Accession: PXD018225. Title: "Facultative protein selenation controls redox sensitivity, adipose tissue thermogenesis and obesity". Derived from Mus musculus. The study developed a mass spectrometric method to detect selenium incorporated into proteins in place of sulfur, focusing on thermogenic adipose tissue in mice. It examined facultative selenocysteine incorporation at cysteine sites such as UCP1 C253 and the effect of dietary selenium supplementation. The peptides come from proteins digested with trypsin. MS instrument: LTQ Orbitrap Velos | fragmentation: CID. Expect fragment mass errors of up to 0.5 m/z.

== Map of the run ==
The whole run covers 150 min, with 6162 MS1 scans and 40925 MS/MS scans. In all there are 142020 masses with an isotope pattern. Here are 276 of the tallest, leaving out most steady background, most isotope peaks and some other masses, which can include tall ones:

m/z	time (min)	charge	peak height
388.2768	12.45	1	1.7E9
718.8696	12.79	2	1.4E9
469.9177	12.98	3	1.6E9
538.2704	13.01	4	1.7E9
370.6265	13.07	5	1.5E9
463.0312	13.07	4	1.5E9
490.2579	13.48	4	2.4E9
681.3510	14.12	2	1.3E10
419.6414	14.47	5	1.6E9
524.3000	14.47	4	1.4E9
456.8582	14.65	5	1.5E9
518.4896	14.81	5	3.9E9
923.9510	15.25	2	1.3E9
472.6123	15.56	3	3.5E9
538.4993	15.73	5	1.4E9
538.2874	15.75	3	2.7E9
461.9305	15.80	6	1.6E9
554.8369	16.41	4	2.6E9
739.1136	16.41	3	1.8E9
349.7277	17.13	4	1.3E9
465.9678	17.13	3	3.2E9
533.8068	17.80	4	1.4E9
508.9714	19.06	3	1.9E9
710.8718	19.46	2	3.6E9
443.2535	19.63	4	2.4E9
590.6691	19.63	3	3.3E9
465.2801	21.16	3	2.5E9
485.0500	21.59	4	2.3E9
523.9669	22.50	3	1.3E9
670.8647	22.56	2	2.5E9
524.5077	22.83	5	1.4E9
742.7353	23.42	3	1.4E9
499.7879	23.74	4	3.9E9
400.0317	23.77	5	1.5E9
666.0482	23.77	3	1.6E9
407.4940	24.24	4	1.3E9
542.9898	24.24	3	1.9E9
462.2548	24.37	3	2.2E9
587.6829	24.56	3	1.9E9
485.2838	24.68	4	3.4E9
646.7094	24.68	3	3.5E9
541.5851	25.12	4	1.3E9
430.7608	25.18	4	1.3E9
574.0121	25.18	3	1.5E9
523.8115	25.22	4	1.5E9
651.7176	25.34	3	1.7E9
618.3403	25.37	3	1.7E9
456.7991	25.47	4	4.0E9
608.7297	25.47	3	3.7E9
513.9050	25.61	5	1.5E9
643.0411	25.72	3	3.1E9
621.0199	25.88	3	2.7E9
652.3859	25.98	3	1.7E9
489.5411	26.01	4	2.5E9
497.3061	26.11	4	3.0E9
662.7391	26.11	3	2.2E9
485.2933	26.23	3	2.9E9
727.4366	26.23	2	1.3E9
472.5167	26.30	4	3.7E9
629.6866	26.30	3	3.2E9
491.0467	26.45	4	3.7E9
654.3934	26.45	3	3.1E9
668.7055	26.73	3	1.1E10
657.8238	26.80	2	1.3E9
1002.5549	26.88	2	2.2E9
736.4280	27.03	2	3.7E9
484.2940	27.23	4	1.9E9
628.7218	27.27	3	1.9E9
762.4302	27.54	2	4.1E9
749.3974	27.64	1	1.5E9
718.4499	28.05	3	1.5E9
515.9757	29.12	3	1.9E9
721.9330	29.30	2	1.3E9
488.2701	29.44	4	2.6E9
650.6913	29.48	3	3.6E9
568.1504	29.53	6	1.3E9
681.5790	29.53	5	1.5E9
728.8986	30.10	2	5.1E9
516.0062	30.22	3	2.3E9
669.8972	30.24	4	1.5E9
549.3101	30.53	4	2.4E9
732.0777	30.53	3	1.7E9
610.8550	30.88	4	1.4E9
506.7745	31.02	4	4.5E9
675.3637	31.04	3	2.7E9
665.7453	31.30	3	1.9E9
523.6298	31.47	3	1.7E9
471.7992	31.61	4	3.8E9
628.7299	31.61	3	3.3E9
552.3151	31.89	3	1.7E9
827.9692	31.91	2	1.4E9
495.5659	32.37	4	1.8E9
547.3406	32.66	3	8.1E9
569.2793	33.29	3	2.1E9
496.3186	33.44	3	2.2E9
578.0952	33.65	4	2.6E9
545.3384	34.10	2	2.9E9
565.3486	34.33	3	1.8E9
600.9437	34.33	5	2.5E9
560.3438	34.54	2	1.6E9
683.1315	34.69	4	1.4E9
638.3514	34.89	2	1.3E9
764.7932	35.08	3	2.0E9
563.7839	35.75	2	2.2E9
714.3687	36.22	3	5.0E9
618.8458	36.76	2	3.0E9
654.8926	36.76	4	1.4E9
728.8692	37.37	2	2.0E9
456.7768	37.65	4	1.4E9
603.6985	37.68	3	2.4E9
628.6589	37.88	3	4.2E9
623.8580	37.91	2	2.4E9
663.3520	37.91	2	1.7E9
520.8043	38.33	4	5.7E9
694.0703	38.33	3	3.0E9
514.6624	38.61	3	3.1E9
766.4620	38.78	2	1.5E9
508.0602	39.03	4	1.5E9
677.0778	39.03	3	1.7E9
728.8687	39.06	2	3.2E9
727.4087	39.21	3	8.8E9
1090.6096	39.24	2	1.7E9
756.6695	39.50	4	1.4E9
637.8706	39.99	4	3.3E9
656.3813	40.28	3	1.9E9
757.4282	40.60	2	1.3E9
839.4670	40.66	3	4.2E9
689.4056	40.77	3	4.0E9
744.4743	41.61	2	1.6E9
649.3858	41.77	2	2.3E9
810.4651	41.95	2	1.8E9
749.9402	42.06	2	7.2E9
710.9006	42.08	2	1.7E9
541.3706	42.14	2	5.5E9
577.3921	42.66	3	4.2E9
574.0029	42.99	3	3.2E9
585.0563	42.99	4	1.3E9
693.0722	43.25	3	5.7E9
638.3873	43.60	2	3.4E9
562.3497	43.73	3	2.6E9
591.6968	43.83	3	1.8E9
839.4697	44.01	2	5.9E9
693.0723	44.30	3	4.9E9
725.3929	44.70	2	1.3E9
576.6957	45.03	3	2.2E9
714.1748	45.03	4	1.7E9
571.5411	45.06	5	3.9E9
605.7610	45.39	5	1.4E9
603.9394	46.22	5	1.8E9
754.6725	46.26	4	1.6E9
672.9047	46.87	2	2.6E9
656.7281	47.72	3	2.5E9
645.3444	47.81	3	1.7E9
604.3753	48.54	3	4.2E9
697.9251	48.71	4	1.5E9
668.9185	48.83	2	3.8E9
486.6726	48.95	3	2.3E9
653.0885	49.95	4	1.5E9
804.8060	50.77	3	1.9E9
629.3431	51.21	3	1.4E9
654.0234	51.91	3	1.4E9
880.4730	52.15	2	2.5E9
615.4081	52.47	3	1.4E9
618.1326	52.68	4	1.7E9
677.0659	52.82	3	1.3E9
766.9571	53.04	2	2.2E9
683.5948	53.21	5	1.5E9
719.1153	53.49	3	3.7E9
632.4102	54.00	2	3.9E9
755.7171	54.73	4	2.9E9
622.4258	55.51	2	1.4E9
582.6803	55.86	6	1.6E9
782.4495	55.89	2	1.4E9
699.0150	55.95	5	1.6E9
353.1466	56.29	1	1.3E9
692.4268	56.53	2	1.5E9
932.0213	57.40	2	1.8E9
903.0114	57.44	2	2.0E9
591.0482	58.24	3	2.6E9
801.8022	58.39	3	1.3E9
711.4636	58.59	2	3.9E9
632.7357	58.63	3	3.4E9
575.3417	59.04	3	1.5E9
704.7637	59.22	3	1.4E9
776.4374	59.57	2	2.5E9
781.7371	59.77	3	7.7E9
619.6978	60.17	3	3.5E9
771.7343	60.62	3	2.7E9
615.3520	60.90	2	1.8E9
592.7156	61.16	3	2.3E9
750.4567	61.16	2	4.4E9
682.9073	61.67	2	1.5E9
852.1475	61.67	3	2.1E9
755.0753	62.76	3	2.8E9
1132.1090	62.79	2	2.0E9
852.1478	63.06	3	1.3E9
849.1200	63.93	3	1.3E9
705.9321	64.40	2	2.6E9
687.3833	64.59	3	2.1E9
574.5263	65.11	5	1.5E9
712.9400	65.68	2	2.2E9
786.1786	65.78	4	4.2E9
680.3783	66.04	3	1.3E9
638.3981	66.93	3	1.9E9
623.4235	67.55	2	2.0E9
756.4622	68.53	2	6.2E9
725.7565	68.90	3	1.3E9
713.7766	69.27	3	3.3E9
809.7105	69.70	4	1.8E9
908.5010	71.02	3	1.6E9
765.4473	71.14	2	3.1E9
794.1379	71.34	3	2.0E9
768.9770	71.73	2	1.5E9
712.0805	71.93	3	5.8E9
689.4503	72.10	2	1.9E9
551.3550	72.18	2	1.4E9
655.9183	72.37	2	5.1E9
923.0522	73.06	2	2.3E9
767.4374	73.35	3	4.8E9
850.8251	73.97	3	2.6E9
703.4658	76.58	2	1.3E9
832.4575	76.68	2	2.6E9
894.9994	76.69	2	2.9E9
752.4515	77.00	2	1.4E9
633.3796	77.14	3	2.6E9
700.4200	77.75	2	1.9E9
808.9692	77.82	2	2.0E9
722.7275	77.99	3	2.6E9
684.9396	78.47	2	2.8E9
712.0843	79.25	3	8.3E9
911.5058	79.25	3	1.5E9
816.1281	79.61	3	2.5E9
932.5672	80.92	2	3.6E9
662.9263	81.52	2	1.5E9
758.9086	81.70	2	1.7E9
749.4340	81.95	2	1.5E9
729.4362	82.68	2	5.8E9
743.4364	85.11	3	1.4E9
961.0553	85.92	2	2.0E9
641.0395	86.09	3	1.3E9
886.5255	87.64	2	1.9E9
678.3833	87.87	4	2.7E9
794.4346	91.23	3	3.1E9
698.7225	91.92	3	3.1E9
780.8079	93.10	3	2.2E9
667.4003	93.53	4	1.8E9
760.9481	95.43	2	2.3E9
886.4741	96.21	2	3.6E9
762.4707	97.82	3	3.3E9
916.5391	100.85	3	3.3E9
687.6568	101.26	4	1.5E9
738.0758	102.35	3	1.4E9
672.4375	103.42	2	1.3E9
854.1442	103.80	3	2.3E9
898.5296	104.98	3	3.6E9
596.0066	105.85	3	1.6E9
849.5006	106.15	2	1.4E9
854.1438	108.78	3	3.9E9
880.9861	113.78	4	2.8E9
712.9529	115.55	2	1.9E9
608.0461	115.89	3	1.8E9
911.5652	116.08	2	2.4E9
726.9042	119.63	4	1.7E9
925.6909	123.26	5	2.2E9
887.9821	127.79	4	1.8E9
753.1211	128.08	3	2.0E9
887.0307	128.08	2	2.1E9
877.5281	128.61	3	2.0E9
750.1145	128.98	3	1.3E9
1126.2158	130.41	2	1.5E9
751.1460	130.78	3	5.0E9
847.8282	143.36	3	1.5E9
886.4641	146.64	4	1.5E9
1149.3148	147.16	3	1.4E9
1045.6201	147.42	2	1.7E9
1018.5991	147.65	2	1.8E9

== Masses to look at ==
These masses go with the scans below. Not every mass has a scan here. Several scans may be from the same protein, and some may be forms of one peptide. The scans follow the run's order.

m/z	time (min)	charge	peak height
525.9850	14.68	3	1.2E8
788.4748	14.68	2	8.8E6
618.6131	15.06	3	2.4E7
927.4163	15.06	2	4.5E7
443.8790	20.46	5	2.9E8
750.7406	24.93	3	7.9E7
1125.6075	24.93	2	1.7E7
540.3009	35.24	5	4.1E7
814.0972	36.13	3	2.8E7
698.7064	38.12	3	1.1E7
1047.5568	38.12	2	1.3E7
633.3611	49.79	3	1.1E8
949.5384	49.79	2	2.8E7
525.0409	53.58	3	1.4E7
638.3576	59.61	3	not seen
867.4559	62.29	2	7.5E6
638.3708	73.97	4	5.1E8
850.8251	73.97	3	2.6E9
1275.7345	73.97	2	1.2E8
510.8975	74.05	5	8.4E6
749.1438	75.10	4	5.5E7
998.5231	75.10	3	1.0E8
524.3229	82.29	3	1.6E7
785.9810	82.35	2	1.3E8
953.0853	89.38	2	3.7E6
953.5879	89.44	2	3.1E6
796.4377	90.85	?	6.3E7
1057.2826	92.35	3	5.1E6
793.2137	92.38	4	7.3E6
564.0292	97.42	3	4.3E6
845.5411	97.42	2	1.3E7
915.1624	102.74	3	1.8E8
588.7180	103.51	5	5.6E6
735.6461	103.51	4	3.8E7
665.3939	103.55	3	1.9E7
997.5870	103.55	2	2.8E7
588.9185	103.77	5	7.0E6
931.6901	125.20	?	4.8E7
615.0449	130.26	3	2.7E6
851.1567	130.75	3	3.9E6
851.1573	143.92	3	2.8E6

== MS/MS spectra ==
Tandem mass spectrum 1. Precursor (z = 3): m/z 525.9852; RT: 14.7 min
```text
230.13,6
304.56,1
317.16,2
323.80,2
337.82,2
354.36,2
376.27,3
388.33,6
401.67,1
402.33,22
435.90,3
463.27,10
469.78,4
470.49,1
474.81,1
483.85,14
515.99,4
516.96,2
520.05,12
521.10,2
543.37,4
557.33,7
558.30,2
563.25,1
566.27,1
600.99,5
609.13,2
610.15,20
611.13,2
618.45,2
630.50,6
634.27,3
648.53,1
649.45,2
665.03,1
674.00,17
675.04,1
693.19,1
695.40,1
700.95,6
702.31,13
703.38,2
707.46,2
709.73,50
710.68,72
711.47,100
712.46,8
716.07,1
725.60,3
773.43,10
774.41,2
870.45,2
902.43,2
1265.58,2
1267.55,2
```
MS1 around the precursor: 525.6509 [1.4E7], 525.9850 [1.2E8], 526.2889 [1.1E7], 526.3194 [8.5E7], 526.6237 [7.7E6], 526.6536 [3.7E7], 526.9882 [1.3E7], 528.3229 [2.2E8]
Hits:
#1 (+229.16)-SK(+229.16)EYFSK(+229.16), 99%
Ion assignments: 337.82 (b2++) | 376.27 (y1) | 402.33 (b3++) | 463.27 (y2) | 483.85 (b4++) | 520.05 (precursor-H2O+++) | 557.33 (b5++) | 600.99 (b6++) | 610.15 (y3) | 611.13 (y3 isotope) | 630.50 (y6++) | 773.43 (y4) | 774.41 (y4 isotope) | 902.43 (y5)

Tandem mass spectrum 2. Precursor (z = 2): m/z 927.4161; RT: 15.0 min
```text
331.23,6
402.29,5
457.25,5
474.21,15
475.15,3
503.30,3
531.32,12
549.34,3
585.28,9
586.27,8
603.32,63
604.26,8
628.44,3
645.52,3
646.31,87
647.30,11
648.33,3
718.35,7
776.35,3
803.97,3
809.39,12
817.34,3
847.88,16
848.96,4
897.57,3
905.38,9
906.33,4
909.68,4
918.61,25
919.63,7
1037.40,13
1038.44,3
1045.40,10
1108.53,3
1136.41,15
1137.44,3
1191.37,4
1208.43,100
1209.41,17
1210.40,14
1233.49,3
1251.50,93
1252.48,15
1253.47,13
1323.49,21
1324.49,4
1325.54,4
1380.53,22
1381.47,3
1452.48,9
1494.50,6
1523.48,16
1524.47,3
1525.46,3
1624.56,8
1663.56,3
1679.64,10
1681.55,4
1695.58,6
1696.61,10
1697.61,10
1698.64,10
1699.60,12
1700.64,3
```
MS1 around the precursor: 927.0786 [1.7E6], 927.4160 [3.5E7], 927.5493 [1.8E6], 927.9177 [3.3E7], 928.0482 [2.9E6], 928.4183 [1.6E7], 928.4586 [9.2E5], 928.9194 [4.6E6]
Hits:
#1 (+229.16)-TAEDYC(+125.05)VDENGQR, 99%
Ion assignments: 331.23 (b1) | 402.29 (b2) | 457.25 (y4-NH3) | 474.21 (y4) | 475.15 (y4 isotope) | 503.30 (a3) | 531.32 (b3) | 585.28 (y5-H2O) | 603.32 (y5) | 604.26 (y5 isotope) | 646.31 (b4) | 647.30 (b4 isotope) | 718.35 (y6) | 809.39 (b5) | 817.34 (y7) | 918.61 (precursor-H2O++) | 1037.40 (b6) | 1038.44 (b6 isotope) | 1045.40 (y8) | 1108.53 (a7) | 1136.41 (b7) | 1137.44 (b7 isotope) | 1191.37 (y9-NH3) | 1208.43 (y9) | 1209.41 (y9 isotope) | 1233.49 (b8-H2O) | 1251.50 (b8) | 1252.48 (b8 isotope) | 1323.49 (y10) | 1324.49 (y10 isotope) | 1380.53 (b9) | 1381.47 (b9 isotope) | 1452.48 (y11) | 1494.50 (b10) | 1523.48 (y12) | 1524.47 (y12 isotope) | 1679.64 (b12)

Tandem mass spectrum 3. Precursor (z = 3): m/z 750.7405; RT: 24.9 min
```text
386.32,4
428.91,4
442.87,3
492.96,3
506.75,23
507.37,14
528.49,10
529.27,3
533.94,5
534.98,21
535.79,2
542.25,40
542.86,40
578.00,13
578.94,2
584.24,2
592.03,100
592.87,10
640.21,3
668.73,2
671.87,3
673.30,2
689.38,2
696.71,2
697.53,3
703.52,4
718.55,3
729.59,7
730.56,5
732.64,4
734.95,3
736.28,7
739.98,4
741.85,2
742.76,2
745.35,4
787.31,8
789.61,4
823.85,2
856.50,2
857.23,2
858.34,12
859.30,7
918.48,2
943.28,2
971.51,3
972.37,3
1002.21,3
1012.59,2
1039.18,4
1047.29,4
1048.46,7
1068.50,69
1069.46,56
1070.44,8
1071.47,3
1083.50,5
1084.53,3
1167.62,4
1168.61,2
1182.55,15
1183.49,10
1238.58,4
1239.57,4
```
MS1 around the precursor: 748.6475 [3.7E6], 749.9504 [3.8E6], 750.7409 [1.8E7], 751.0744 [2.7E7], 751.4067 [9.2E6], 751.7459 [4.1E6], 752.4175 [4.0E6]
Hits:
#1 (+229.16)-RQEQIQAVPIANC(+125.05)QAAR, 99%
Ion assignments: 506.75 (b6++) | 534.98 (y9++) | 542.25 (b7++) | 584.24 (y10++) | 592.03 (b8++) | 673.30 (y5) | 787.31 (y6) | 789.61 (b12++) | 858.34 (y7) | 859.30 (y7 isotope) | 971.51 (y8) | 1012.59 (b6) | 1068.50 (y9) | 1069.46 (y9 isotope) | 1083.50 (b7) | 1084.53 (b7 isotope) | 1167.62 (y10) | 1168.61 (y10 isotope) | 1182.55 (b8) | 1183.49 (b8 isotope) | 1238.58 (y11) | 1239.57 (y11 isotope)

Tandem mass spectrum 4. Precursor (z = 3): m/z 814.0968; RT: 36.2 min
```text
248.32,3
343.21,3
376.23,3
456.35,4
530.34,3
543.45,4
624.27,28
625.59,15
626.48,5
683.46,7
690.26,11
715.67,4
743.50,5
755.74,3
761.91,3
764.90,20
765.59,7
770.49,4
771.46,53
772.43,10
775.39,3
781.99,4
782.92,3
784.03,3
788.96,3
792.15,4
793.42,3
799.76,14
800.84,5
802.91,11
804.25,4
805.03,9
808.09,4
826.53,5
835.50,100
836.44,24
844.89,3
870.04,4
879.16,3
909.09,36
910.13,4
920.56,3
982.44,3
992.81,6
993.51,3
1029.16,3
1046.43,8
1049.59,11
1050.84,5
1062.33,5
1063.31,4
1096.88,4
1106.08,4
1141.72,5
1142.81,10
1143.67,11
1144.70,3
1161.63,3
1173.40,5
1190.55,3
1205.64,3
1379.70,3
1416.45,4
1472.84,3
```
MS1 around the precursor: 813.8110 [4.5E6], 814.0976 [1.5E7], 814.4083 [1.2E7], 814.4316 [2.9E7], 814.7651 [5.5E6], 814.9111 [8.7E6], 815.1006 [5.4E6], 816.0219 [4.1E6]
Hits:
#1 (+229.16)-LISVEPRPEQPEPDFQSSR, 99%
Ion assignments: 343.21 (b1) | 456.35 (b2) | 543.45 (b3) | 624.27 (y5) | 690.26 (b10++) | 771.46 (b5) | 772.43 (b5 isotope) | 802.91 (b12++) | 835.50 (y14++) | 909.09 (b14++) | 982.44 (b15++) | 1046.43 (b16++) | 1049.59 (y18++) | 1062.33 (y9) | 1063.31 (y9 isotope) | 1190.55 (y10)

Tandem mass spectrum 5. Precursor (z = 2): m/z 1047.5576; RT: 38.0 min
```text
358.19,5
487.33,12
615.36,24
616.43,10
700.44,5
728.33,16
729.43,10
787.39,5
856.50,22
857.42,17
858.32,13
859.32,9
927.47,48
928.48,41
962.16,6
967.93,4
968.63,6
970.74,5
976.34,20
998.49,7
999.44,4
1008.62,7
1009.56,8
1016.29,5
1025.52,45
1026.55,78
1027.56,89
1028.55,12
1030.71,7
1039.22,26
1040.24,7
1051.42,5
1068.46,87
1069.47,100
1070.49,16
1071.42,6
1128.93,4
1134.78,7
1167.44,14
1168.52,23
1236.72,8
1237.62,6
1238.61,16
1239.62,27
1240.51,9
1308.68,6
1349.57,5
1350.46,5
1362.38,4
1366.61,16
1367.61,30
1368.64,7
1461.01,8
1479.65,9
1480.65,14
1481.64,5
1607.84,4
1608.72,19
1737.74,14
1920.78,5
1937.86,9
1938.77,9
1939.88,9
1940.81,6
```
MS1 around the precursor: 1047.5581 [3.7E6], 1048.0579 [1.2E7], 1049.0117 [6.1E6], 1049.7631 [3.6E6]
Relative to scan 3, the neutral mass is about 156.10 Da lighter. Recurring here: scan 3's y6, y7, y9, y10 and y11. Moved by the same mass: that scan's b6 to 856.50 (b5 here), b7 to 927.47 (b6 here), b8 to 1026.55 (b7 here).
Hits:
#1 (+229.16)-QEQIQAVPIANC(+125.05)QAAR, 99%
Ion assignments: 358.19 (b1) | 487.33 (b2) | 615.36 (b3) | 616.43 (b3 isotope) | 700.44 (a4) | 728.33 (b4) | 729.43 (b4 isotope) | 787.39 (y6) | 856.50 (b5) | 858.32 (y7) | 859.32 (y7 isotope) | 927.47 (b6) | 998.49 (a7) | 1008.62 (b7-H2O) | 1009.56 (b7-NH3) | 1026.55 (b7) | 1051.42 (y9-NH3) | 1068.46 (y9) | 1167.44 (y10) | 1236.72 (b9) | 1237.62 (b9 isotope) | 1238.61 (y11) | 1349.57 (y12-NH3) | 1350.46 (y12-NH3 isotope) | 1366.61 (y12) | 1479.65 (y13) | 1607.84 (y14)

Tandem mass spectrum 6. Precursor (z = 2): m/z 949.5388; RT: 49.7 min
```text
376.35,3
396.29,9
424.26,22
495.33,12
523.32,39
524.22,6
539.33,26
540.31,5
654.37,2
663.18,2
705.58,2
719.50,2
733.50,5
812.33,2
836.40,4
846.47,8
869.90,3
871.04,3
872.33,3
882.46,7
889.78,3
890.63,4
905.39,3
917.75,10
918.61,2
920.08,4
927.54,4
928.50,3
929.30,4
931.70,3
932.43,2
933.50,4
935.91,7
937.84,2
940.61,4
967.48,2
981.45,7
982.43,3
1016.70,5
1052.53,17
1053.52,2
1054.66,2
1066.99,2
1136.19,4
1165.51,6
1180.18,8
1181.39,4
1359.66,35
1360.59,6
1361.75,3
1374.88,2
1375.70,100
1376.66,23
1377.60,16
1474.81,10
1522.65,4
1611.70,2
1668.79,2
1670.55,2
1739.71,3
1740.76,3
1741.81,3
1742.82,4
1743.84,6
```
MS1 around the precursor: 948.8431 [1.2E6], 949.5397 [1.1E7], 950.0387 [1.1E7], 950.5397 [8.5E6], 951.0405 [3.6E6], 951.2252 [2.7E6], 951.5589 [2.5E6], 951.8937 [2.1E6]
Hits:
#1 (+229.16)-GHVPLIAVC(+125.05)DYK(+229.16), 99%
Ion assignments: 376.35 (y1) | 396.29 (a2) | 424.26 (b2) | 495.33 (a3) | 523.32 (b3) | 524.22 (b3 isotope) | 539.33 (y2) | 540.31 (y2 isotope) | 654.37 (y3) | 705.58 (a5) | 733.50 (b5) | 846.47 (b6) | 882.46 (y4) | 917.75 (b7) | 918.61 (b7 isotope) | 940.61 (precursor-H2O++) | 981.45 (y5) | 982.43 (y5 isotope) | 1016.70 (b8) | 1052.53 (y6) | 1053.52 (y6 isotope) | 1165.51 (y7) | 1359.66 (b10) | 1360.59 (b10 isotope) | 1375.70 (y9) | 1376.66 (y9 isotope) | 1474.81 (y10) | 1522.65 (b11)

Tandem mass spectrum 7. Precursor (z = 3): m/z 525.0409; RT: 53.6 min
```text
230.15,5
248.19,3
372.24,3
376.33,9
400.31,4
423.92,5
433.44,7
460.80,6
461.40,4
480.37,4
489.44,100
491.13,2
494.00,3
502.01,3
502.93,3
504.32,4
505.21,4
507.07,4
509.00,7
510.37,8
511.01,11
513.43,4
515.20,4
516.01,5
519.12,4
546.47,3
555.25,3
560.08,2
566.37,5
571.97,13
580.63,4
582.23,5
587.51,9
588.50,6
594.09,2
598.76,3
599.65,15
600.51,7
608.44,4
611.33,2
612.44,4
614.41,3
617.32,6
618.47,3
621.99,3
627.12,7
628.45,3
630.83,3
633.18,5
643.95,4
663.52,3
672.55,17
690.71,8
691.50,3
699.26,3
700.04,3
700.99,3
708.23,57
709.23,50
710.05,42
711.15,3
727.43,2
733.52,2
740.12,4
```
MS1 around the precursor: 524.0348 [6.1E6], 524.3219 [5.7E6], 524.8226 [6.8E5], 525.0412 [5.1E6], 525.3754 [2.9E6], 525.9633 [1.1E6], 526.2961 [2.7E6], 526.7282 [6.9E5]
Hits:
#1 (+229.16)-GLLTILK(+229.16)K(+229.16), 99%
Ion assignments: 376.33 (y1) | 400.31 (b2) | 513.43 (b3) | 587.51 (y6++) | 599.65 (b7++) | 614.41 (b4) | 727.43 (b5) | 733.52 (y2)

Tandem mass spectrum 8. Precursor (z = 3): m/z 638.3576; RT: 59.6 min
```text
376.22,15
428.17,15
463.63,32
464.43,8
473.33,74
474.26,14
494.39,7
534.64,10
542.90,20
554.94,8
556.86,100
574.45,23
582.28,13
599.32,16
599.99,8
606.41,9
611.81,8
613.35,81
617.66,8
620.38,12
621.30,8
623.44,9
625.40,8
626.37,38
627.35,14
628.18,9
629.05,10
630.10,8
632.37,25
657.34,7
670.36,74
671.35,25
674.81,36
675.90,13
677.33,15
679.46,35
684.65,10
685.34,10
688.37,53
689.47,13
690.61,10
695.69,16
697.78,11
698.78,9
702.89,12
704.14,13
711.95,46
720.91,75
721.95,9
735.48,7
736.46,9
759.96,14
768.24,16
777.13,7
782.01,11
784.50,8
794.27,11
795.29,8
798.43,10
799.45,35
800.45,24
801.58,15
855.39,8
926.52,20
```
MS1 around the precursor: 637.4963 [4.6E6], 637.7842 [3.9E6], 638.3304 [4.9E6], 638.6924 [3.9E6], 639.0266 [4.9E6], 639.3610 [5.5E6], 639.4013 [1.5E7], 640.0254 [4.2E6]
Hits:
#1 (+229.16)-FC(+125.05)HLAWINTPK(+229.16), 99%
Ion assignments: 376.22 (y1) | 463.63 (b5++) | 473.33 (y2) | 474.26 (y2 isotope) | 494.39 (y6++) | 556.86 (b6++) | 574.45 (y3) | 613.35 (b7++) | 670.36 (b8++) | 688.37 (y4) | 689.47 (y4 isotope) | 711.95 (b9-H2O++) | 720.91 (b9++) | 784.50 (y5-NH3) | 855.39 (b4) | 926.52 (b5)

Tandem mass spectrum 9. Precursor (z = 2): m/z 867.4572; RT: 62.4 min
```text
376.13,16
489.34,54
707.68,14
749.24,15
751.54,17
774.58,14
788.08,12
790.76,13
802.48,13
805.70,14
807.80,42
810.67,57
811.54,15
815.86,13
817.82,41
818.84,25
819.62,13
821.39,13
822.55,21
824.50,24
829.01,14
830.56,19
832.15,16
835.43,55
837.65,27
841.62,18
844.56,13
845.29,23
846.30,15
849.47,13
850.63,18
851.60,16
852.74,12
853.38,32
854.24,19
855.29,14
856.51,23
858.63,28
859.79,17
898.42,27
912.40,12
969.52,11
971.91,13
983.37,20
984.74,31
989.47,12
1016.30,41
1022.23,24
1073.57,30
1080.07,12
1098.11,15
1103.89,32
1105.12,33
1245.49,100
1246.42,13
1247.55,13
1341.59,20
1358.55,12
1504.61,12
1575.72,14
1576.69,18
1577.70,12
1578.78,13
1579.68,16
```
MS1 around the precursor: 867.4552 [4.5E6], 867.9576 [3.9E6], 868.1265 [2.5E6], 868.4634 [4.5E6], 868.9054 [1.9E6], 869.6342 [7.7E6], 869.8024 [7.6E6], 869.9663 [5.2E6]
Hits:
#1 (+229.16)-YC(+125.05)QYAFDLK(+229.16), 99%
Ion assignments: 376.13 (y1 or y4++) | 489.34 (y2) | 749.24 (b3) | 751.54 (y4) | 822.55 (y5) | 858.63 (precursor-H2O++) | 912.40 (b4) | 983.37 (b5) | 1245.49 (b7) | 1246.42 (b7 isotope) | 1341.59 (y8) | 1358.55 (b8)

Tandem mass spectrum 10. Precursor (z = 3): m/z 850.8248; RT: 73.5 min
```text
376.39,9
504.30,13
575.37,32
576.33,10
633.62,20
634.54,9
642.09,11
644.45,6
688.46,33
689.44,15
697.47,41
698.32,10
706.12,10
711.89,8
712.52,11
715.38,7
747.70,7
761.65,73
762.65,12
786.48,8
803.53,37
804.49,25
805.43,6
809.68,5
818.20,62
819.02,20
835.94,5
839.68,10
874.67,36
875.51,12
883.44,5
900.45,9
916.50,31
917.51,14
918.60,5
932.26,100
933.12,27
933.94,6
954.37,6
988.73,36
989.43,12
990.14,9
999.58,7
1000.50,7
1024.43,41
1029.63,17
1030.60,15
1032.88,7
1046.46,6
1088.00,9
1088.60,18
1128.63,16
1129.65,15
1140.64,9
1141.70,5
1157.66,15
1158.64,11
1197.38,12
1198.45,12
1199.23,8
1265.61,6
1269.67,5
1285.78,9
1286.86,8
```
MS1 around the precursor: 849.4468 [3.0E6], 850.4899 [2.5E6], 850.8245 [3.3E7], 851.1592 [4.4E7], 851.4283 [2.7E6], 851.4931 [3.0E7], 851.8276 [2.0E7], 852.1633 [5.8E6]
Hits:
#1 (+229.16)-MVLAAAGGVEHQQLLDLAQK(+229.16), 99%
Ion assignments: 376.39 (y1) | 504.30 (y2) | 575.37 (y3) | 576.33 (y3 isotope) | 633.62 (b11++) | 644.45 (b4) | 688.46 (y4) | 689.44 (y4 isotope) | 697.47 (b12++) | 711.89 (y10++) | 715.38 (b5) | 761.65 (b13++) | 786.48 (b6) | 803.53 (y5) | 804.49 (y5 isotope) | 818.20 (b14++) | 874.67 (b15++) | 900.45 (b8) | 916.50 (y6) | 917.51 (y6 isotope) | 932.26 (b16++) | 988.73 (b17++) | 989.43 (y17++) | 999.58 (b9) | 1024.43 (b18++) | 1029.63 (y7) | 1088.00 (b19++) | 1128.63 (b10) | 1140.64 (y8-NH3) | 1141.70 (y8-NH3 isotope) | 1157.66 (y8) | 1158.64 (y8 isotope) | 1265.61 (b11) | 1285.78 (y9) | 1286.86 (y9 isotope)

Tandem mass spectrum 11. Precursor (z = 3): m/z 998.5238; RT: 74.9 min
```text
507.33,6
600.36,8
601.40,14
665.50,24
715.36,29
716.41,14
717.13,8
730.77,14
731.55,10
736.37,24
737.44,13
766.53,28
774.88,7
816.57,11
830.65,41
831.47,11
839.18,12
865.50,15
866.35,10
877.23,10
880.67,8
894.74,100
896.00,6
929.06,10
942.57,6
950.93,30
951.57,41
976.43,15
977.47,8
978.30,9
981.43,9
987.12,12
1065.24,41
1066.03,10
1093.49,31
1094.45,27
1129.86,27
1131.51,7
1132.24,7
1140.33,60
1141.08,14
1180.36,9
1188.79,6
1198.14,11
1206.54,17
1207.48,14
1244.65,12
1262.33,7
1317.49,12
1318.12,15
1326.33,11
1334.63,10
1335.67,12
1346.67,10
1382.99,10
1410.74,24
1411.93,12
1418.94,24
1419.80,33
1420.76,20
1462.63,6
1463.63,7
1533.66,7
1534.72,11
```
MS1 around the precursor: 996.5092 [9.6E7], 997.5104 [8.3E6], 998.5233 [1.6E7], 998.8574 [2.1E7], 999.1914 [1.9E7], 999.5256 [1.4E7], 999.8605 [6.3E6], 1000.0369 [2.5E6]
Hits:
#1 (+229.16)-LQEDK(+229.16)EQMAQQLVEETQGFQR, 99%
Ion assignments: 507.33 (y4) | 600.36 (b3) | 601.40 (b6++) | 665.50 (b7++) | 715.36 (b4) | 716.41 (b4 isotope) | 736.37 (y6) | 737.44 (y6 isotope) | 766.53 (b9++) | 830.65 (b10++) | 865.50 (y7) | 866.35 (y7 isotope) | 894.74 (b11++) | 950.93 (b12++) | 976.43 (y8-H2O) | 1065.24 (b14++) | 1093.49 (y9) | 1094.45 (y9 isotope) | 1129.86 (b15++) | 1140.33 (y17++) | 1180.36 (b16++) | 1188.79 (y18-H2O++) | 1206.54 (y10) | 1207.48 (y10 isotope) | 1262.33 (y19++) | 1326.33 (y20++) | 1334.63 (y11) | 1346.67 (b19++) | 1462.63 (y12) | 1533.66 (y13)

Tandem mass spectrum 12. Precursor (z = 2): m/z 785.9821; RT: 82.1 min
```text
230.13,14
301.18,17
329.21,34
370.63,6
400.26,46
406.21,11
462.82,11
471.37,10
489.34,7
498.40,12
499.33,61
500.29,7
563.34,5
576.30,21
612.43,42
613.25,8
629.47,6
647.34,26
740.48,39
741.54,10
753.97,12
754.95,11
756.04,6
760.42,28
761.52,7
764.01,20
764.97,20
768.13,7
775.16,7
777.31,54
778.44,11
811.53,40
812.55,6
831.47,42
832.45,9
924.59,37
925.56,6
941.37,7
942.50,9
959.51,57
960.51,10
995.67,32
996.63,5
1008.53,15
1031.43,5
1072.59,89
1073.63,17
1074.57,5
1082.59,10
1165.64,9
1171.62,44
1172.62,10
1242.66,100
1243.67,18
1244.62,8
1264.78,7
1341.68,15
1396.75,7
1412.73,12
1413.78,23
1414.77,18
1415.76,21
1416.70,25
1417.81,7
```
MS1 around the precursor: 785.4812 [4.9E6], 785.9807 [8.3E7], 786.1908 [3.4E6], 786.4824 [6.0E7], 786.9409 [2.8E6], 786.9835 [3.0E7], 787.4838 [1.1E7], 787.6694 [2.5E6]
Hits:
#1 (+229.16)-VAVLQALASTVNR, 99%
Ion assignments: 301.18 (a1) | 329.21 (b1) | 400.26 (b2) | 471.37 (a3) | 489.34 (y4) | 499.33 (b3) | 500.29 (b3 isotope) | 576.30 (y5) | 612.43 (b4) | 613.25 (b4 isotope) | 629.47 (y6-H2O) | 647.34 (y6) | 740.48 (b5) | 741.54 (b5 isotope) | 760.42 (y7) | 761.52 (y7 isotope) | 777.31 (precursor-H2O++) | 811.53 (b6) | 812.55 (b6 isotope) | 831.47 (y8) | 832.45 (y8 isotope) | 924.59 (b7) | 925.56 (b7 isotope) | 941.37 (y9-H2O) | 942.50 (y9-NH3) | 959.51 (y9) | 960.51 (y9 isotope) | 995.67 (b8) | 996.63 (b8 isotope) | 1072.59 (y10) | 1073.63 (y10 isotope) | 1082.59 (b9) | 1165.64 (b10-H2O) | 1171.62 (y11) | 1172.62 (y11 isotope) | 1242.66 (y12) | 1243.67 (y12 isotope) | 1264.78 (b11-H2O) | 1396.75 (b12)

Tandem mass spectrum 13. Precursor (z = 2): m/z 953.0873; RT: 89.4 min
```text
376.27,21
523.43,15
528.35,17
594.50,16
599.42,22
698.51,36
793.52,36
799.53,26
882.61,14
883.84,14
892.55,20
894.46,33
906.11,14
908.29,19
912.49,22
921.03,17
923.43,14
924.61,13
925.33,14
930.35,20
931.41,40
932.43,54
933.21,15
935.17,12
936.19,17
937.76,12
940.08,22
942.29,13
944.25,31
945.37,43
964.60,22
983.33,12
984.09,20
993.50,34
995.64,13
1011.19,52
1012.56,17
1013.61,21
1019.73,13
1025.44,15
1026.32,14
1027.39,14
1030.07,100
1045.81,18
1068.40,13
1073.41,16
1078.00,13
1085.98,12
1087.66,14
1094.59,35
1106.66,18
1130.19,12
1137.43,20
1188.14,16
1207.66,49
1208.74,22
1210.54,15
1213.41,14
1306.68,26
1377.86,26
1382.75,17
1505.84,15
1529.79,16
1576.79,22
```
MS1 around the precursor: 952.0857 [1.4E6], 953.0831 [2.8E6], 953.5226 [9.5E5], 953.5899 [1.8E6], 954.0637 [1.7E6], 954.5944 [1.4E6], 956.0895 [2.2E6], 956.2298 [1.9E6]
Hits:
#1 (+229.16)-VAQAVTLTVAQAFK(+229.16), 99%
Ion assignments: 376.27 (y1) | 523.43 (y2) | 528.35 (b3) | 594.50 (y3) | 599.42 (b4) | 698.51 (b5) | 793.52 (y5) | 799.53 (b6) | 892.55 (y6) | 894.46 (b7-H2O) | 912.49 (b7) | 944.25 (precursor-H2O++) | 993.50 (y7) | 995.64 (b8-H2O) | 1013.61 (b8) | 1094.59 (b9-H2O) | 1106.66 (y8) | 1207.66 (y9) | 1208.74 (y9 isotope) | 1306.68 (y10) | 1377.86 (y11) | 1382.75 (b12) | 1505.84 (y12) | 1529.79 (b13) | 1576.79 (y13)

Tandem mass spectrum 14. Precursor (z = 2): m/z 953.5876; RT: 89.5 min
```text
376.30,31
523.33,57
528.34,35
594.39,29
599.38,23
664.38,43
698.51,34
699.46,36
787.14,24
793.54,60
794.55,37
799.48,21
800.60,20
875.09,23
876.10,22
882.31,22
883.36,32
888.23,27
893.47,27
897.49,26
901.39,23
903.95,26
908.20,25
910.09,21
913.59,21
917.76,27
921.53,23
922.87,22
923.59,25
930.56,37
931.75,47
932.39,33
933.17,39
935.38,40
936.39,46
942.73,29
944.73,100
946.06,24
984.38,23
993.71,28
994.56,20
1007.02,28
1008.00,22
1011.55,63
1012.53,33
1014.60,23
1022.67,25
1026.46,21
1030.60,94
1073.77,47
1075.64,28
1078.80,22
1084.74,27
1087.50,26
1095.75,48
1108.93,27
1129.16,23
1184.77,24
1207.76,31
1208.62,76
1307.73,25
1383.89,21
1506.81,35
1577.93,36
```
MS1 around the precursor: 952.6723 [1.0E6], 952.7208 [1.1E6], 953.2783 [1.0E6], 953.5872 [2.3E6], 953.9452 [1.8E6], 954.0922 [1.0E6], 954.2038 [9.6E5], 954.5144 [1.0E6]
Against scan 13, this peptide measures about 1.00 Da heavier. The peaks in common include scan 13's b3, b4, b5, b6, y1, y2 and y3.
Hits:
#1 (+229.16)-VAQAVTLTVAQ(+0.98)AFK(+229.16), 70%
#2 (+229.16)-VAQAVTLTVAQAFK(+229.16) isolated at M+1, 10%
#3 (+229.16)-VAQ(+0.98)AVTLTVAQAFK(+229.16), 10%
Deamidation and a 13C precursor both add about 1 Da.
Ion assignments under the best match: 376.30 (y1) | 523.33 (y2) | 528.34 (b3) | 594.39 (y3) | 599.38 (b4) | 698.51 (b5) | 799.48 (b6) | 893.47 (y6) | 944.73 (precursor-H2O++) | 994.56 (y7) | 1084.74 (a9) | 1208.62 (y9) | 1307.73 (y10) | 1383.89 (b12) | 1506.81 (y12) | 1577.93 (y13)

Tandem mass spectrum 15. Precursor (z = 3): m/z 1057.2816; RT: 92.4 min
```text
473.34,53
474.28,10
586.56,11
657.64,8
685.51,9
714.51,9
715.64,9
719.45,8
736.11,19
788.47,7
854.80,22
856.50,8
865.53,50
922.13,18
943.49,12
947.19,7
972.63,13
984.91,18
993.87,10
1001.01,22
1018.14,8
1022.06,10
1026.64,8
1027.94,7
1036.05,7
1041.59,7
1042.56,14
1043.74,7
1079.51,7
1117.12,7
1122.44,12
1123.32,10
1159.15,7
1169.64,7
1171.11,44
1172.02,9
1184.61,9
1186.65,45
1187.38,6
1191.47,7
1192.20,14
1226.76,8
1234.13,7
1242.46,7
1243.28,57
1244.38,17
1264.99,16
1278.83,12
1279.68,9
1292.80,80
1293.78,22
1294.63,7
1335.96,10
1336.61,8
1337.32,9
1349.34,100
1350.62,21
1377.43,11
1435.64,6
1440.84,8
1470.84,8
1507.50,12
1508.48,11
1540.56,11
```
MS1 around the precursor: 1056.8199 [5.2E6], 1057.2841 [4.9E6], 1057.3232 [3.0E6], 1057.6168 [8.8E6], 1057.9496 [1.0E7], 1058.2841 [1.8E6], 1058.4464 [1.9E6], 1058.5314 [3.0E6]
Hits:
#1 (+229.16)-AGTESLPK(+229.16)VEGSDITGIEEIVIPK(+229.16), 99%
Ion assignments: 473.34 (y2) | 474.28 (y2 isotope) | 586.56 (y3) | 685.51 (y4) | 736.11 (b10++) | 788.47 (b6) | 856.50 (b13-H2O++) | 865.53 (b13++) | 922.13 (b14++) | 972.63 (b15++) | 1001.01 (b16++) | 1122.44 (b18++) | 1169.64 (y8) | 1186.65 (b19++) | 1192.20 (y18++) | 1226.76 (y9) | 1234.13 (b20-H2O++) | 1243.28 (b20++) | 1292.80 (b21++) | 1349.34 (b22++) | 1435.64 (y23++) | 1440.84 (y11) | 1470.84 (b10)

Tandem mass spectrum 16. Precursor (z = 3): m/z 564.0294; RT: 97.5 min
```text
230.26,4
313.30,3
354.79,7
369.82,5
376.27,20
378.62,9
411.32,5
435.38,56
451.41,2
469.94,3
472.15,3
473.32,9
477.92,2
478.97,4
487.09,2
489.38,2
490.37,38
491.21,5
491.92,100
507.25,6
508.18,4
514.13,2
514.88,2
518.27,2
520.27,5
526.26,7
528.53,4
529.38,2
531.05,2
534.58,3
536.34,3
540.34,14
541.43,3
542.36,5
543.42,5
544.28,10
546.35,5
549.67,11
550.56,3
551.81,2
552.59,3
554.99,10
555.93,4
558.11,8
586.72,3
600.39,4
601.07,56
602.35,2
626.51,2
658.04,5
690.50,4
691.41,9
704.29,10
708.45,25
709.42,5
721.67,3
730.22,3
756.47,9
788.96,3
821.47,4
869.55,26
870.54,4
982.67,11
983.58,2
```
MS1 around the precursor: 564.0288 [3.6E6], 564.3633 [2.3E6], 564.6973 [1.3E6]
Hits:
#1 (+229.16)-LAGATLLIFANK(+229.16), 99%
Ion assignments: 376.27 (y1) | 378.62 (b6++) | 435.38 (b7++) | 473.32 (y2-NH3) | 490.37 (y2) | 491.21 (y2 isotope) | 491.92 (b8++) | 542.36 (b4) | 544.28 (y3-NH3) | 601.07 (b10++) | 691.41 (y4-NH3) | 708.45 (y4) | 709.42 (y4 isotope) | 756.47 (b6) | 821.47 (y5) | 869.55 (b7) | 870.54 (b7 isotope) | 982.67 (b8) | 983.58 (b8 isotope)

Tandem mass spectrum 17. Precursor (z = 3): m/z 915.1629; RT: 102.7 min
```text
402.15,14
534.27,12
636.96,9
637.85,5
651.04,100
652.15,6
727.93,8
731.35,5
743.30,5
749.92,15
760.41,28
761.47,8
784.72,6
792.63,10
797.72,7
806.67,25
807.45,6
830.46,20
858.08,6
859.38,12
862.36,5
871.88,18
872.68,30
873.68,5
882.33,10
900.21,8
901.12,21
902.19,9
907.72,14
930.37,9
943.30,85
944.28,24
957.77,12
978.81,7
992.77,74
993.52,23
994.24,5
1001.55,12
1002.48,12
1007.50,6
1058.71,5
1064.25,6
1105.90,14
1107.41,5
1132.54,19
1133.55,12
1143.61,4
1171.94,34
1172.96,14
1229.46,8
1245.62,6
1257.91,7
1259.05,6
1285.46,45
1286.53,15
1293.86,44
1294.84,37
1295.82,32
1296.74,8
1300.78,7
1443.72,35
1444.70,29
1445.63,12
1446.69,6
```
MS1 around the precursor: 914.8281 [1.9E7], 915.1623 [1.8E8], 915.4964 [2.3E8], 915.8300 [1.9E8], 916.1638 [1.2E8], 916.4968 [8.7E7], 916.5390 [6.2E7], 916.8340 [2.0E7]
Hits:
#1 (+229.16)-GDC(+125.05)TVLK(+229.16)PTLMAAVPEIMDR, 99%
Ion assignments: 402.15 (b2) | 534.27 (y4) | 651.04 (b7++) | 731.35 (b4) | 743.30 (y6-NH3) | 749.92 (b9++) | 760.41 (y6) | 761.47 (y6 isotope) | 806.67 (b10++) | 830.46 (b5) | 859.38 (y7) | 871.88 (b11++) | 901.12 (y14++) | 907.72 (b12++) | 930.37 (y8) | 943.30 (b13++ or b6) | 957.77 (y15++) | 992.77 (b14++) | 1001.55 (y9) | 1105.90 (b16++) | 1132.54 (y10) | 1133.55 (y10 isotope) | 1171.94 (y18++) | 1229.46 (y19++) | 1245.62 (y11) | 1285.46 (b19++) | 1300.78 (b7) | 1443.72 (y13) | 1444.70 (y13 isotope)

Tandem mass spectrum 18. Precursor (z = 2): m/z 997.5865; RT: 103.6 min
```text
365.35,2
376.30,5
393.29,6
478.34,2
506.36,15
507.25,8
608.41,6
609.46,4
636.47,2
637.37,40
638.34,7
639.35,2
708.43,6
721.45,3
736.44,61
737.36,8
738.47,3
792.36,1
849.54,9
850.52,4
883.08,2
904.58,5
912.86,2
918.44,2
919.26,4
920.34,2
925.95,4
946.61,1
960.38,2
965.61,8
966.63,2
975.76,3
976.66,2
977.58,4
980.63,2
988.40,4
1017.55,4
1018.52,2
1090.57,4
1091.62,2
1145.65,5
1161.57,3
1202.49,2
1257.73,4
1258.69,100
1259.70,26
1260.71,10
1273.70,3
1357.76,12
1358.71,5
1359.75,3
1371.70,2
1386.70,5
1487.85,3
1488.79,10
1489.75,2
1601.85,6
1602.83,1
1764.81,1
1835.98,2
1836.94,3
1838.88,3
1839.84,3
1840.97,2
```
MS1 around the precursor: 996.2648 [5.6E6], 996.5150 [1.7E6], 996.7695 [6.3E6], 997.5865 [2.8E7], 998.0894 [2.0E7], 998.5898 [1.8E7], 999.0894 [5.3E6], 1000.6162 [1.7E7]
Hits:
#1 (+229.16)-YLMVPALQGALTMK(+229.16), 99%
Ion assignments: 365.35 (a1) | 376.30 (y1) | 393.29 (b1) | 478.34 (a2) | 506.36 (b2) | 608.41 (y3) | 637.37 (b3) | 638.34 (b3 isotope) | 708.43 (a4) | 721.45 (y4) | 736.44 (b4) | 737.36 (b4 isotope) | 849.54 (y6) | 850.52 (y6 isotope) | 904.58 (b6) | 977.58 (y7) | 1017.55 (b7) | 1018.52 (b7 isotope) | 1090.57 (y8) | 1091.62 (y8 isotope) | 1145.65 (b8) | 1161.57 (y9) | 1258.69 (y10) | 1259.70 (y10 isotope) | 1273.70 (b10) | 1357.76 (y11) | 1358.71 (y11 isotope) | 1386.70 (b11) | 1487.85 (b12) | 1488.79 (y12) | 1489.75 (y12 isotope)

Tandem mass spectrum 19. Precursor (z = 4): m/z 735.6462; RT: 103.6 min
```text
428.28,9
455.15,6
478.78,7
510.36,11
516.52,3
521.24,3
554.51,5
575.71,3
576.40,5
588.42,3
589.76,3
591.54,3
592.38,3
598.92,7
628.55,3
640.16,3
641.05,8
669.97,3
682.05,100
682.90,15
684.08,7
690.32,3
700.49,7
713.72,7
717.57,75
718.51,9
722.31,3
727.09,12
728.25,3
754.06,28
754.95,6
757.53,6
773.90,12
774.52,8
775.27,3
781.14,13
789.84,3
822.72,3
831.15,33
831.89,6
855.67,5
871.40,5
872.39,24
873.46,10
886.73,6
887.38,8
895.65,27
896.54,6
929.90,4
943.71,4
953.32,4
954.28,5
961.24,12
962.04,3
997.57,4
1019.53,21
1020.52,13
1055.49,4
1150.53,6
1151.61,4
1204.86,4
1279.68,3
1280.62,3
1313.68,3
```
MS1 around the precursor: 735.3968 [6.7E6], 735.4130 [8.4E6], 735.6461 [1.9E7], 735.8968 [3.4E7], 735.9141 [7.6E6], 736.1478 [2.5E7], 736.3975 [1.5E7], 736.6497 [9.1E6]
Hits:
#1 (+229.16)-VVSLEDFMENLAPSHWPPEK(+229.16)R, 99%
Ion assignments: 428.28 (b2) | 510.36 (b7++ or y11-H2O+++) | 628.55 (b4) | 641.05 (y14+++) | 682.05 (y9++) | 717.57 (y10++) | 754.06 (b11++) | 757.53 (b5) | 773.90 (y11++) | 831.15 (y12++) | 872.39 (b6) | 873.46 (b6 isotope) | 895.65 (y13++) | 961.24 (y14++) | 1019.53 (b7) | 1020.52 (b7 isotope) | 1150.53 (b8) | 1151.61 (b8 isotope) | 1279.68 (b9) | 1280.62 (b9 isotope)

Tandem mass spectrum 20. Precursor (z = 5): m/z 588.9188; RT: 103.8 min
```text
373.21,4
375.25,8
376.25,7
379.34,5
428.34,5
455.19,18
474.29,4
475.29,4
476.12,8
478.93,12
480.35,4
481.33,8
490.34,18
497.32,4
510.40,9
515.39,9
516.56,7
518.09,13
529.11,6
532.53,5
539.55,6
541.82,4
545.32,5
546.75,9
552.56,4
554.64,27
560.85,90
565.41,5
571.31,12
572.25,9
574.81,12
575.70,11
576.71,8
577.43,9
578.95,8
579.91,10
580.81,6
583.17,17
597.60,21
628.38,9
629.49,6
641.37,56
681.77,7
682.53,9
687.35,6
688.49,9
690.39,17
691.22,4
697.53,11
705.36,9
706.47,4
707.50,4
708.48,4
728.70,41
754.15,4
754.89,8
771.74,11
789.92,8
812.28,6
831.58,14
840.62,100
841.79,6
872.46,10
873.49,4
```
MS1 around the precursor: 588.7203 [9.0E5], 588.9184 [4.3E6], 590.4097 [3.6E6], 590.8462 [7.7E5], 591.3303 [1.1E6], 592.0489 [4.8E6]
Hits:
#1 (+229.16)-VVSLEDFMENLAPSHWPPEK(+229.16)R isolated at M+1, 75%
#2 (+229.16)-VVSLEDFMEN(+0.98)LAPSHWPPEK(+229.16)R, 5%
Deamidation and a 13C precursor both add about 1 Da.
Ion assignments under the best match: 478.93 (y10+++) | 497.32 (b3-H2O) | 515.39 (b3) | 554.64 (y12+++) | 597.60 (y13+++) | 628.38 (b4) | 641.37 (y14+++) | 688.49 (b10-H2O++) | 697.53 (b10++) | 728.70 (y16+++) | 872.46 (b6) | 873.49 (b6 isotope)

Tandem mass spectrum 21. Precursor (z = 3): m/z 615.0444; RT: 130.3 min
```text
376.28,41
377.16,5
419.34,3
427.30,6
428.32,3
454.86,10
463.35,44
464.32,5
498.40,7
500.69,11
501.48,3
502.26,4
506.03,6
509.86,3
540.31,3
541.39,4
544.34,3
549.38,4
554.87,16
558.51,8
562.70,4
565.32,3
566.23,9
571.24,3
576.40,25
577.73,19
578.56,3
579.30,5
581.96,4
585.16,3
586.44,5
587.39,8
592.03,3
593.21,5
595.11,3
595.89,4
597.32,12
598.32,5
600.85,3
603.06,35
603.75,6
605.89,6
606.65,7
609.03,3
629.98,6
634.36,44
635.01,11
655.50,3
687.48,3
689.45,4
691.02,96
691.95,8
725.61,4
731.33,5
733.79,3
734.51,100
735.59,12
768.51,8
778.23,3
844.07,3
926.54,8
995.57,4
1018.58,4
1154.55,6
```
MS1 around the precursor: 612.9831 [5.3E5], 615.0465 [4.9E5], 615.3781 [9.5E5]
Hits:
#1 (+229.16)-LAQILSAC(+125.05)ILSK(+229.16), 99%
Ion assignments: 376.28 (y1) | 377.16 (y1 isotope) | 454.86 (b7-H2O++) | 463.35 (y2) | 464.32 (y2 isotope) | 576.40 (y3) | 577.73 (b8++) | 634.36 (b9++) | 655.50 (b4) | 689.45 (y4) | 691.02 (b10++) | 734.51 (b11++) | 768.51 (b5) | 926.54 (b7) | 1154.55 (b8)

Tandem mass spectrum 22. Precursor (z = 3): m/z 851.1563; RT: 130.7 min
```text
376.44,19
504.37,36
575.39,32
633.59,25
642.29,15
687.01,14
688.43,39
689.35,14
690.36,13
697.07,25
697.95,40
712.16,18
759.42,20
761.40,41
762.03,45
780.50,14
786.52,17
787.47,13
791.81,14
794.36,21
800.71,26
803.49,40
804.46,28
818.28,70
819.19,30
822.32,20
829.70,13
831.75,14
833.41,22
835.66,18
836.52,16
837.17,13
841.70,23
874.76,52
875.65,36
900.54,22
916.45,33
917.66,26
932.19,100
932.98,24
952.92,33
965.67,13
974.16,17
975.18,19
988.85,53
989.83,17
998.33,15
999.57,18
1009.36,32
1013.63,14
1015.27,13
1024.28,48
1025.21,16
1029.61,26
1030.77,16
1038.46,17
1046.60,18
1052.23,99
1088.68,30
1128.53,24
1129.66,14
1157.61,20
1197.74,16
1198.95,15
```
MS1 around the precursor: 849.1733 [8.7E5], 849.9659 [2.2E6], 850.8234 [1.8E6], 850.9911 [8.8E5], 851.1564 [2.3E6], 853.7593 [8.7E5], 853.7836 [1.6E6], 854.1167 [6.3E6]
Against scan 10, this peptide measures about 0.99 Da heavier. Shared peaks include that scan's b17++, y2, y3, y4, y5, y6, y7 and y8.
Hits:
#1 (+229.16)-MVLAAAGGVEHQ(+0.98)QLLDLAQK(+229.16), 65%
#2 (+229.16)-MVLAAAGGVEHQQLLDLAQK(+229.16) isolated at M+1, 25%
Deamidation and a 13C precursor both add about 1 Da.
Ion assignments under the best match: 504.37 (y2) | 575.39 (y3) | 633.59 (b11++) | 688.43 (y4) | 689.35 (y4 isotope) | 697.95 (b12++) | 762.03 (b13++) | 786.52 (b6) | 803.49 (y5) | 818.28 (b14++) | 874.76 (b15++ or y14-H2O++) | 900.54 (b8) | 916.45 (y6) | 988.85 (b17++) | 999.57 (b9) | 1029.61 (y7) | 1030.77 (y7 isotope) | 1046.60 (y18++) | 1088.68 (b19++) | 1128.53 (b10) | 1129.66 (b10 isotope) | 1157.61 (y8)

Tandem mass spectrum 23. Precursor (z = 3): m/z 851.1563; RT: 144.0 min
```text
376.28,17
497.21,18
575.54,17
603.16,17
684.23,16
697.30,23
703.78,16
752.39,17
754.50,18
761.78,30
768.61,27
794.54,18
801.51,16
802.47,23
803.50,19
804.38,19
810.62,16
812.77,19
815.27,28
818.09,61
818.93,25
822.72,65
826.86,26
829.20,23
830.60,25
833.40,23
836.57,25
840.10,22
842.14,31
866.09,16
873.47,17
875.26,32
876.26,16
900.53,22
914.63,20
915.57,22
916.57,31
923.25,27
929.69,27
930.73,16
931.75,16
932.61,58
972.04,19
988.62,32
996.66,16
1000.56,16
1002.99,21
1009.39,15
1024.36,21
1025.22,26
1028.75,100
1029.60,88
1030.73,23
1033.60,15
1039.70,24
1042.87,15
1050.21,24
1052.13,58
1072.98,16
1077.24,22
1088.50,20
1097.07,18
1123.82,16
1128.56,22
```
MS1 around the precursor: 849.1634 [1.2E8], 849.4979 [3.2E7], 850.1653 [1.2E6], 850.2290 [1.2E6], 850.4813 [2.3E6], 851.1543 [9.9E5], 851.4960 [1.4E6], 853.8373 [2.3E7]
Hits:
#1 (+229.16)-MVLAAAGGVEHQQLLDLAQK(+229.16) isolated at M+1, 45%
#2 (+229.16)-MVLAAAGGVEHQQ(+0.98)LLDLAQK(+229.16), 35%
#3 (+229.16)-MVLAAAGGVEHQ(+0.98)QLLDLAQK(+229.16), 10%
Ion assignments under the best match: 376.28 (y1) | 575.54 (y3) | 697.30 (b12++ or b5-H2O) | 818.09 (b14++) | 900.53 (b8) | 916.57 (y6) | 988.62 (b17++) | 1024.36 (b18++) | 1128.56 (b10)

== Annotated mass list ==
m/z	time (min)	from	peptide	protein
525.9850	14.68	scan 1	(+229.16)-SK(+229.16)EYFSK(+229.16)	Prdx1 (or a close relative)
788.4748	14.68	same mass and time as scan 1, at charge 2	(+229.16)-SK(+229.16)EYFSK(+229.16)	Prdx1 (or a close relative)
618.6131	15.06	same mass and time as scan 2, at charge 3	(+229.16)-TAEDYC(+125.05)VDENGQR	Acsl4
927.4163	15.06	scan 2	(+229.16)-TAEDYC(+125.05)VDENGQR	Acsl4
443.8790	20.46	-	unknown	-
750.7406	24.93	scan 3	(+229.16)-RQEQIQAVPIANC(+125.05)QAAR	Plec
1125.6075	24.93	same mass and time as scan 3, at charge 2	(+229.16)-RQEQIQAVPIANC(+125.05)QAAR	Plec
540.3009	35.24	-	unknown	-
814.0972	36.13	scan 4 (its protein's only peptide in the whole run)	(+229.16)-LISVEPRPEQPEPDFQSSR	Myo1g (rests on one peptide)
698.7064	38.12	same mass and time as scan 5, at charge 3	(+229.16)-QEQIQAVPIANC(+125.05)QAAR	Plec
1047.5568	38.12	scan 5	(+229.16)-QEQIQAVPIANC(+125.05)QAAR	Plec
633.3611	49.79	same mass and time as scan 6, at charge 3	(+229.16)-GHVPLIAVC(+125.05)DYK(+229.16)	Plec
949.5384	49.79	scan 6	(+229.16)-GHVPLIAVC(+125.05)DYK(+229.16)	Plec
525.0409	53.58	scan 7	(+229.16)-GLLTILK(+229.16)K(+229.16)	Arl2
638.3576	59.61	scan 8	(+229.16)-FC(+125.05)HLAWINTPK(+229.16)	Prdx1
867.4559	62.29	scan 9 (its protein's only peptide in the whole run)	(+229.16)-YC(+125.05)QYAFDLK(+229.16)	Smad4 (rests on one peptide)
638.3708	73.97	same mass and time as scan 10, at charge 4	(+229.16)-MVLAAAGGVEHQQLLDLAQK(+229.16)	Uqcrc1
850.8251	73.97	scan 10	(+229.16)-MVLAAAGGVEHQQLLDLAQK(+229.16)	Uqcrc1
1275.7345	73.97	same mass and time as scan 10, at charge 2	(+229.16)-MVLAAAGGVEHQQLLDLAQK(+229.16)	Uqcrc1
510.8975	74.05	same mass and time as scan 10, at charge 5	(+229.16)-MVLAAAGGVEHQQLLDLAQK(+229.16)	Uqcrc1
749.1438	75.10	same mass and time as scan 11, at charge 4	(+229.16)-LQEDK(+229.16)EQMAQQLVEETQGFQR	Plec
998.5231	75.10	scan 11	(+229.16)-LQEDK(+229.16)EQMAQQLVEETQGFQR	Plec
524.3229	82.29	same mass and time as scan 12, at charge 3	(+229.16)-VAVLQALASTVNR	Ptcd3
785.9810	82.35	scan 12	(+229.16)-VAVLQALASTVNR	Ptcd3
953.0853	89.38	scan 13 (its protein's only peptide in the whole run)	(+229.16)-VAQAVTLTVAQAFK(+229.16)	Ldlrap1 (rests on one peptide)
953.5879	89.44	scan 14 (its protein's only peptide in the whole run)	(+229.16)-VAQAVTLTVAQ(+0.98)AFK(+229.16) (uncertain)	Ldlrap1 (rests on one peptide)
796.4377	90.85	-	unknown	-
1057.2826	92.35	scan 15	(+229.16)-AGTESLPK(+229.16)VEGSDITGIEEIVIPK(+229.16)	Ptcd3
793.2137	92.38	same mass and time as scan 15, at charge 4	(+229.16)-AGTESLPK(+229.16)VEGSDITGIEEIVIPK(+229.16)	Ptcd3
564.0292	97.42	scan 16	(+229.16)-LAGATLLIFANK(+229.16)	Arl2
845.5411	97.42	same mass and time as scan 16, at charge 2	(+229.16)-LAGATLLIFANK(+229.16)	Arl2
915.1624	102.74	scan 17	(+229.16)-GDC(+125.05)TVLK(+229.16)PTLMAAVPEIMDR	Acsl4
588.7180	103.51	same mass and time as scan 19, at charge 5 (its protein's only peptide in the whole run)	(+229.16)-VVSLEDFMENLAPSHWPPEK(+229.16)R	Pofut1 (rests on one peptide)
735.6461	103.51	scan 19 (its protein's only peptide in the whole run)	(+229.16)-VVSLEDFMENLAPSHWPPEK(+229.16)R	Pofut1 (rests on one peptide)
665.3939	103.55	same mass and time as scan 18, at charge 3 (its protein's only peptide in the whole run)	(+229.16)-YLMVPALQGALTMK(+229.16)	Igbp1 (rests on one peptide)
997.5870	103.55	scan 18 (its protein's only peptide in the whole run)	(+229.16)-YLMVPALQGALTMK(+229.16)	Igbp1 (rests on one peptide)
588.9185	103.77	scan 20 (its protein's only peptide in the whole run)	(+229.16)-VVSLEDFMENLAPSHWPPEK(+229.16)R isolated at M+1 (uncertain)	Pofut1, if the peptide is right (rests on one peptide)
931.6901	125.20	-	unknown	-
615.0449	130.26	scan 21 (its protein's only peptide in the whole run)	(+229.16)-LAQILSAC(+125.05)ILSK(+229.16)	Porcn (rests on one peptide)
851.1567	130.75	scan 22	(+229.16)-MVLAAAGGVEHQ(+0.98)QLLDLAQK(+229.16) (uncertain)	Uqcrc1
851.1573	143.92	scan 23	(+229.16)-MVLAAAGGVEHQQLLDLAQK(+229.16) isolated at M+1 (modification uncertain)	Uqcrc1

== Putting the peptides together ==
- Scans 1 and 8: 2 peptides of Peroxiredoxin-1 (Prdx1, P35700). These scans cover residues 82-92 and 191-197 of its 199 residues. 1 of the peptides could also come from a close relative.
- Scans 2 and 17: 2 peptides of Long-chain-fatty-acid--CoA ligase 4 (Acsl4, Q9QUJ7). These scans cover residues 361-380 and 537-549 of its 711 residues.
- Scans 3, 5, 6 and 11: 4 peptides of Plectin (Plec, Q9QXS1). These scans cover residues 950-961, 1374-1390 and 2491-2511 of its 4691 residues.
- Scans 7 and 16: 2 peptides of ADP-ribosylation factor-like protein 2 (Arl2, Q9D0J4). These scans cover residues 2-9 and 115-126 of its 184 residues.
- Scans 12 and 15: 2 peptides of Small ribosomal subunit protein mS39 (Ptcd3, Q14C51). These scans cover residues 39-62 and 69-81 of its 685 residues.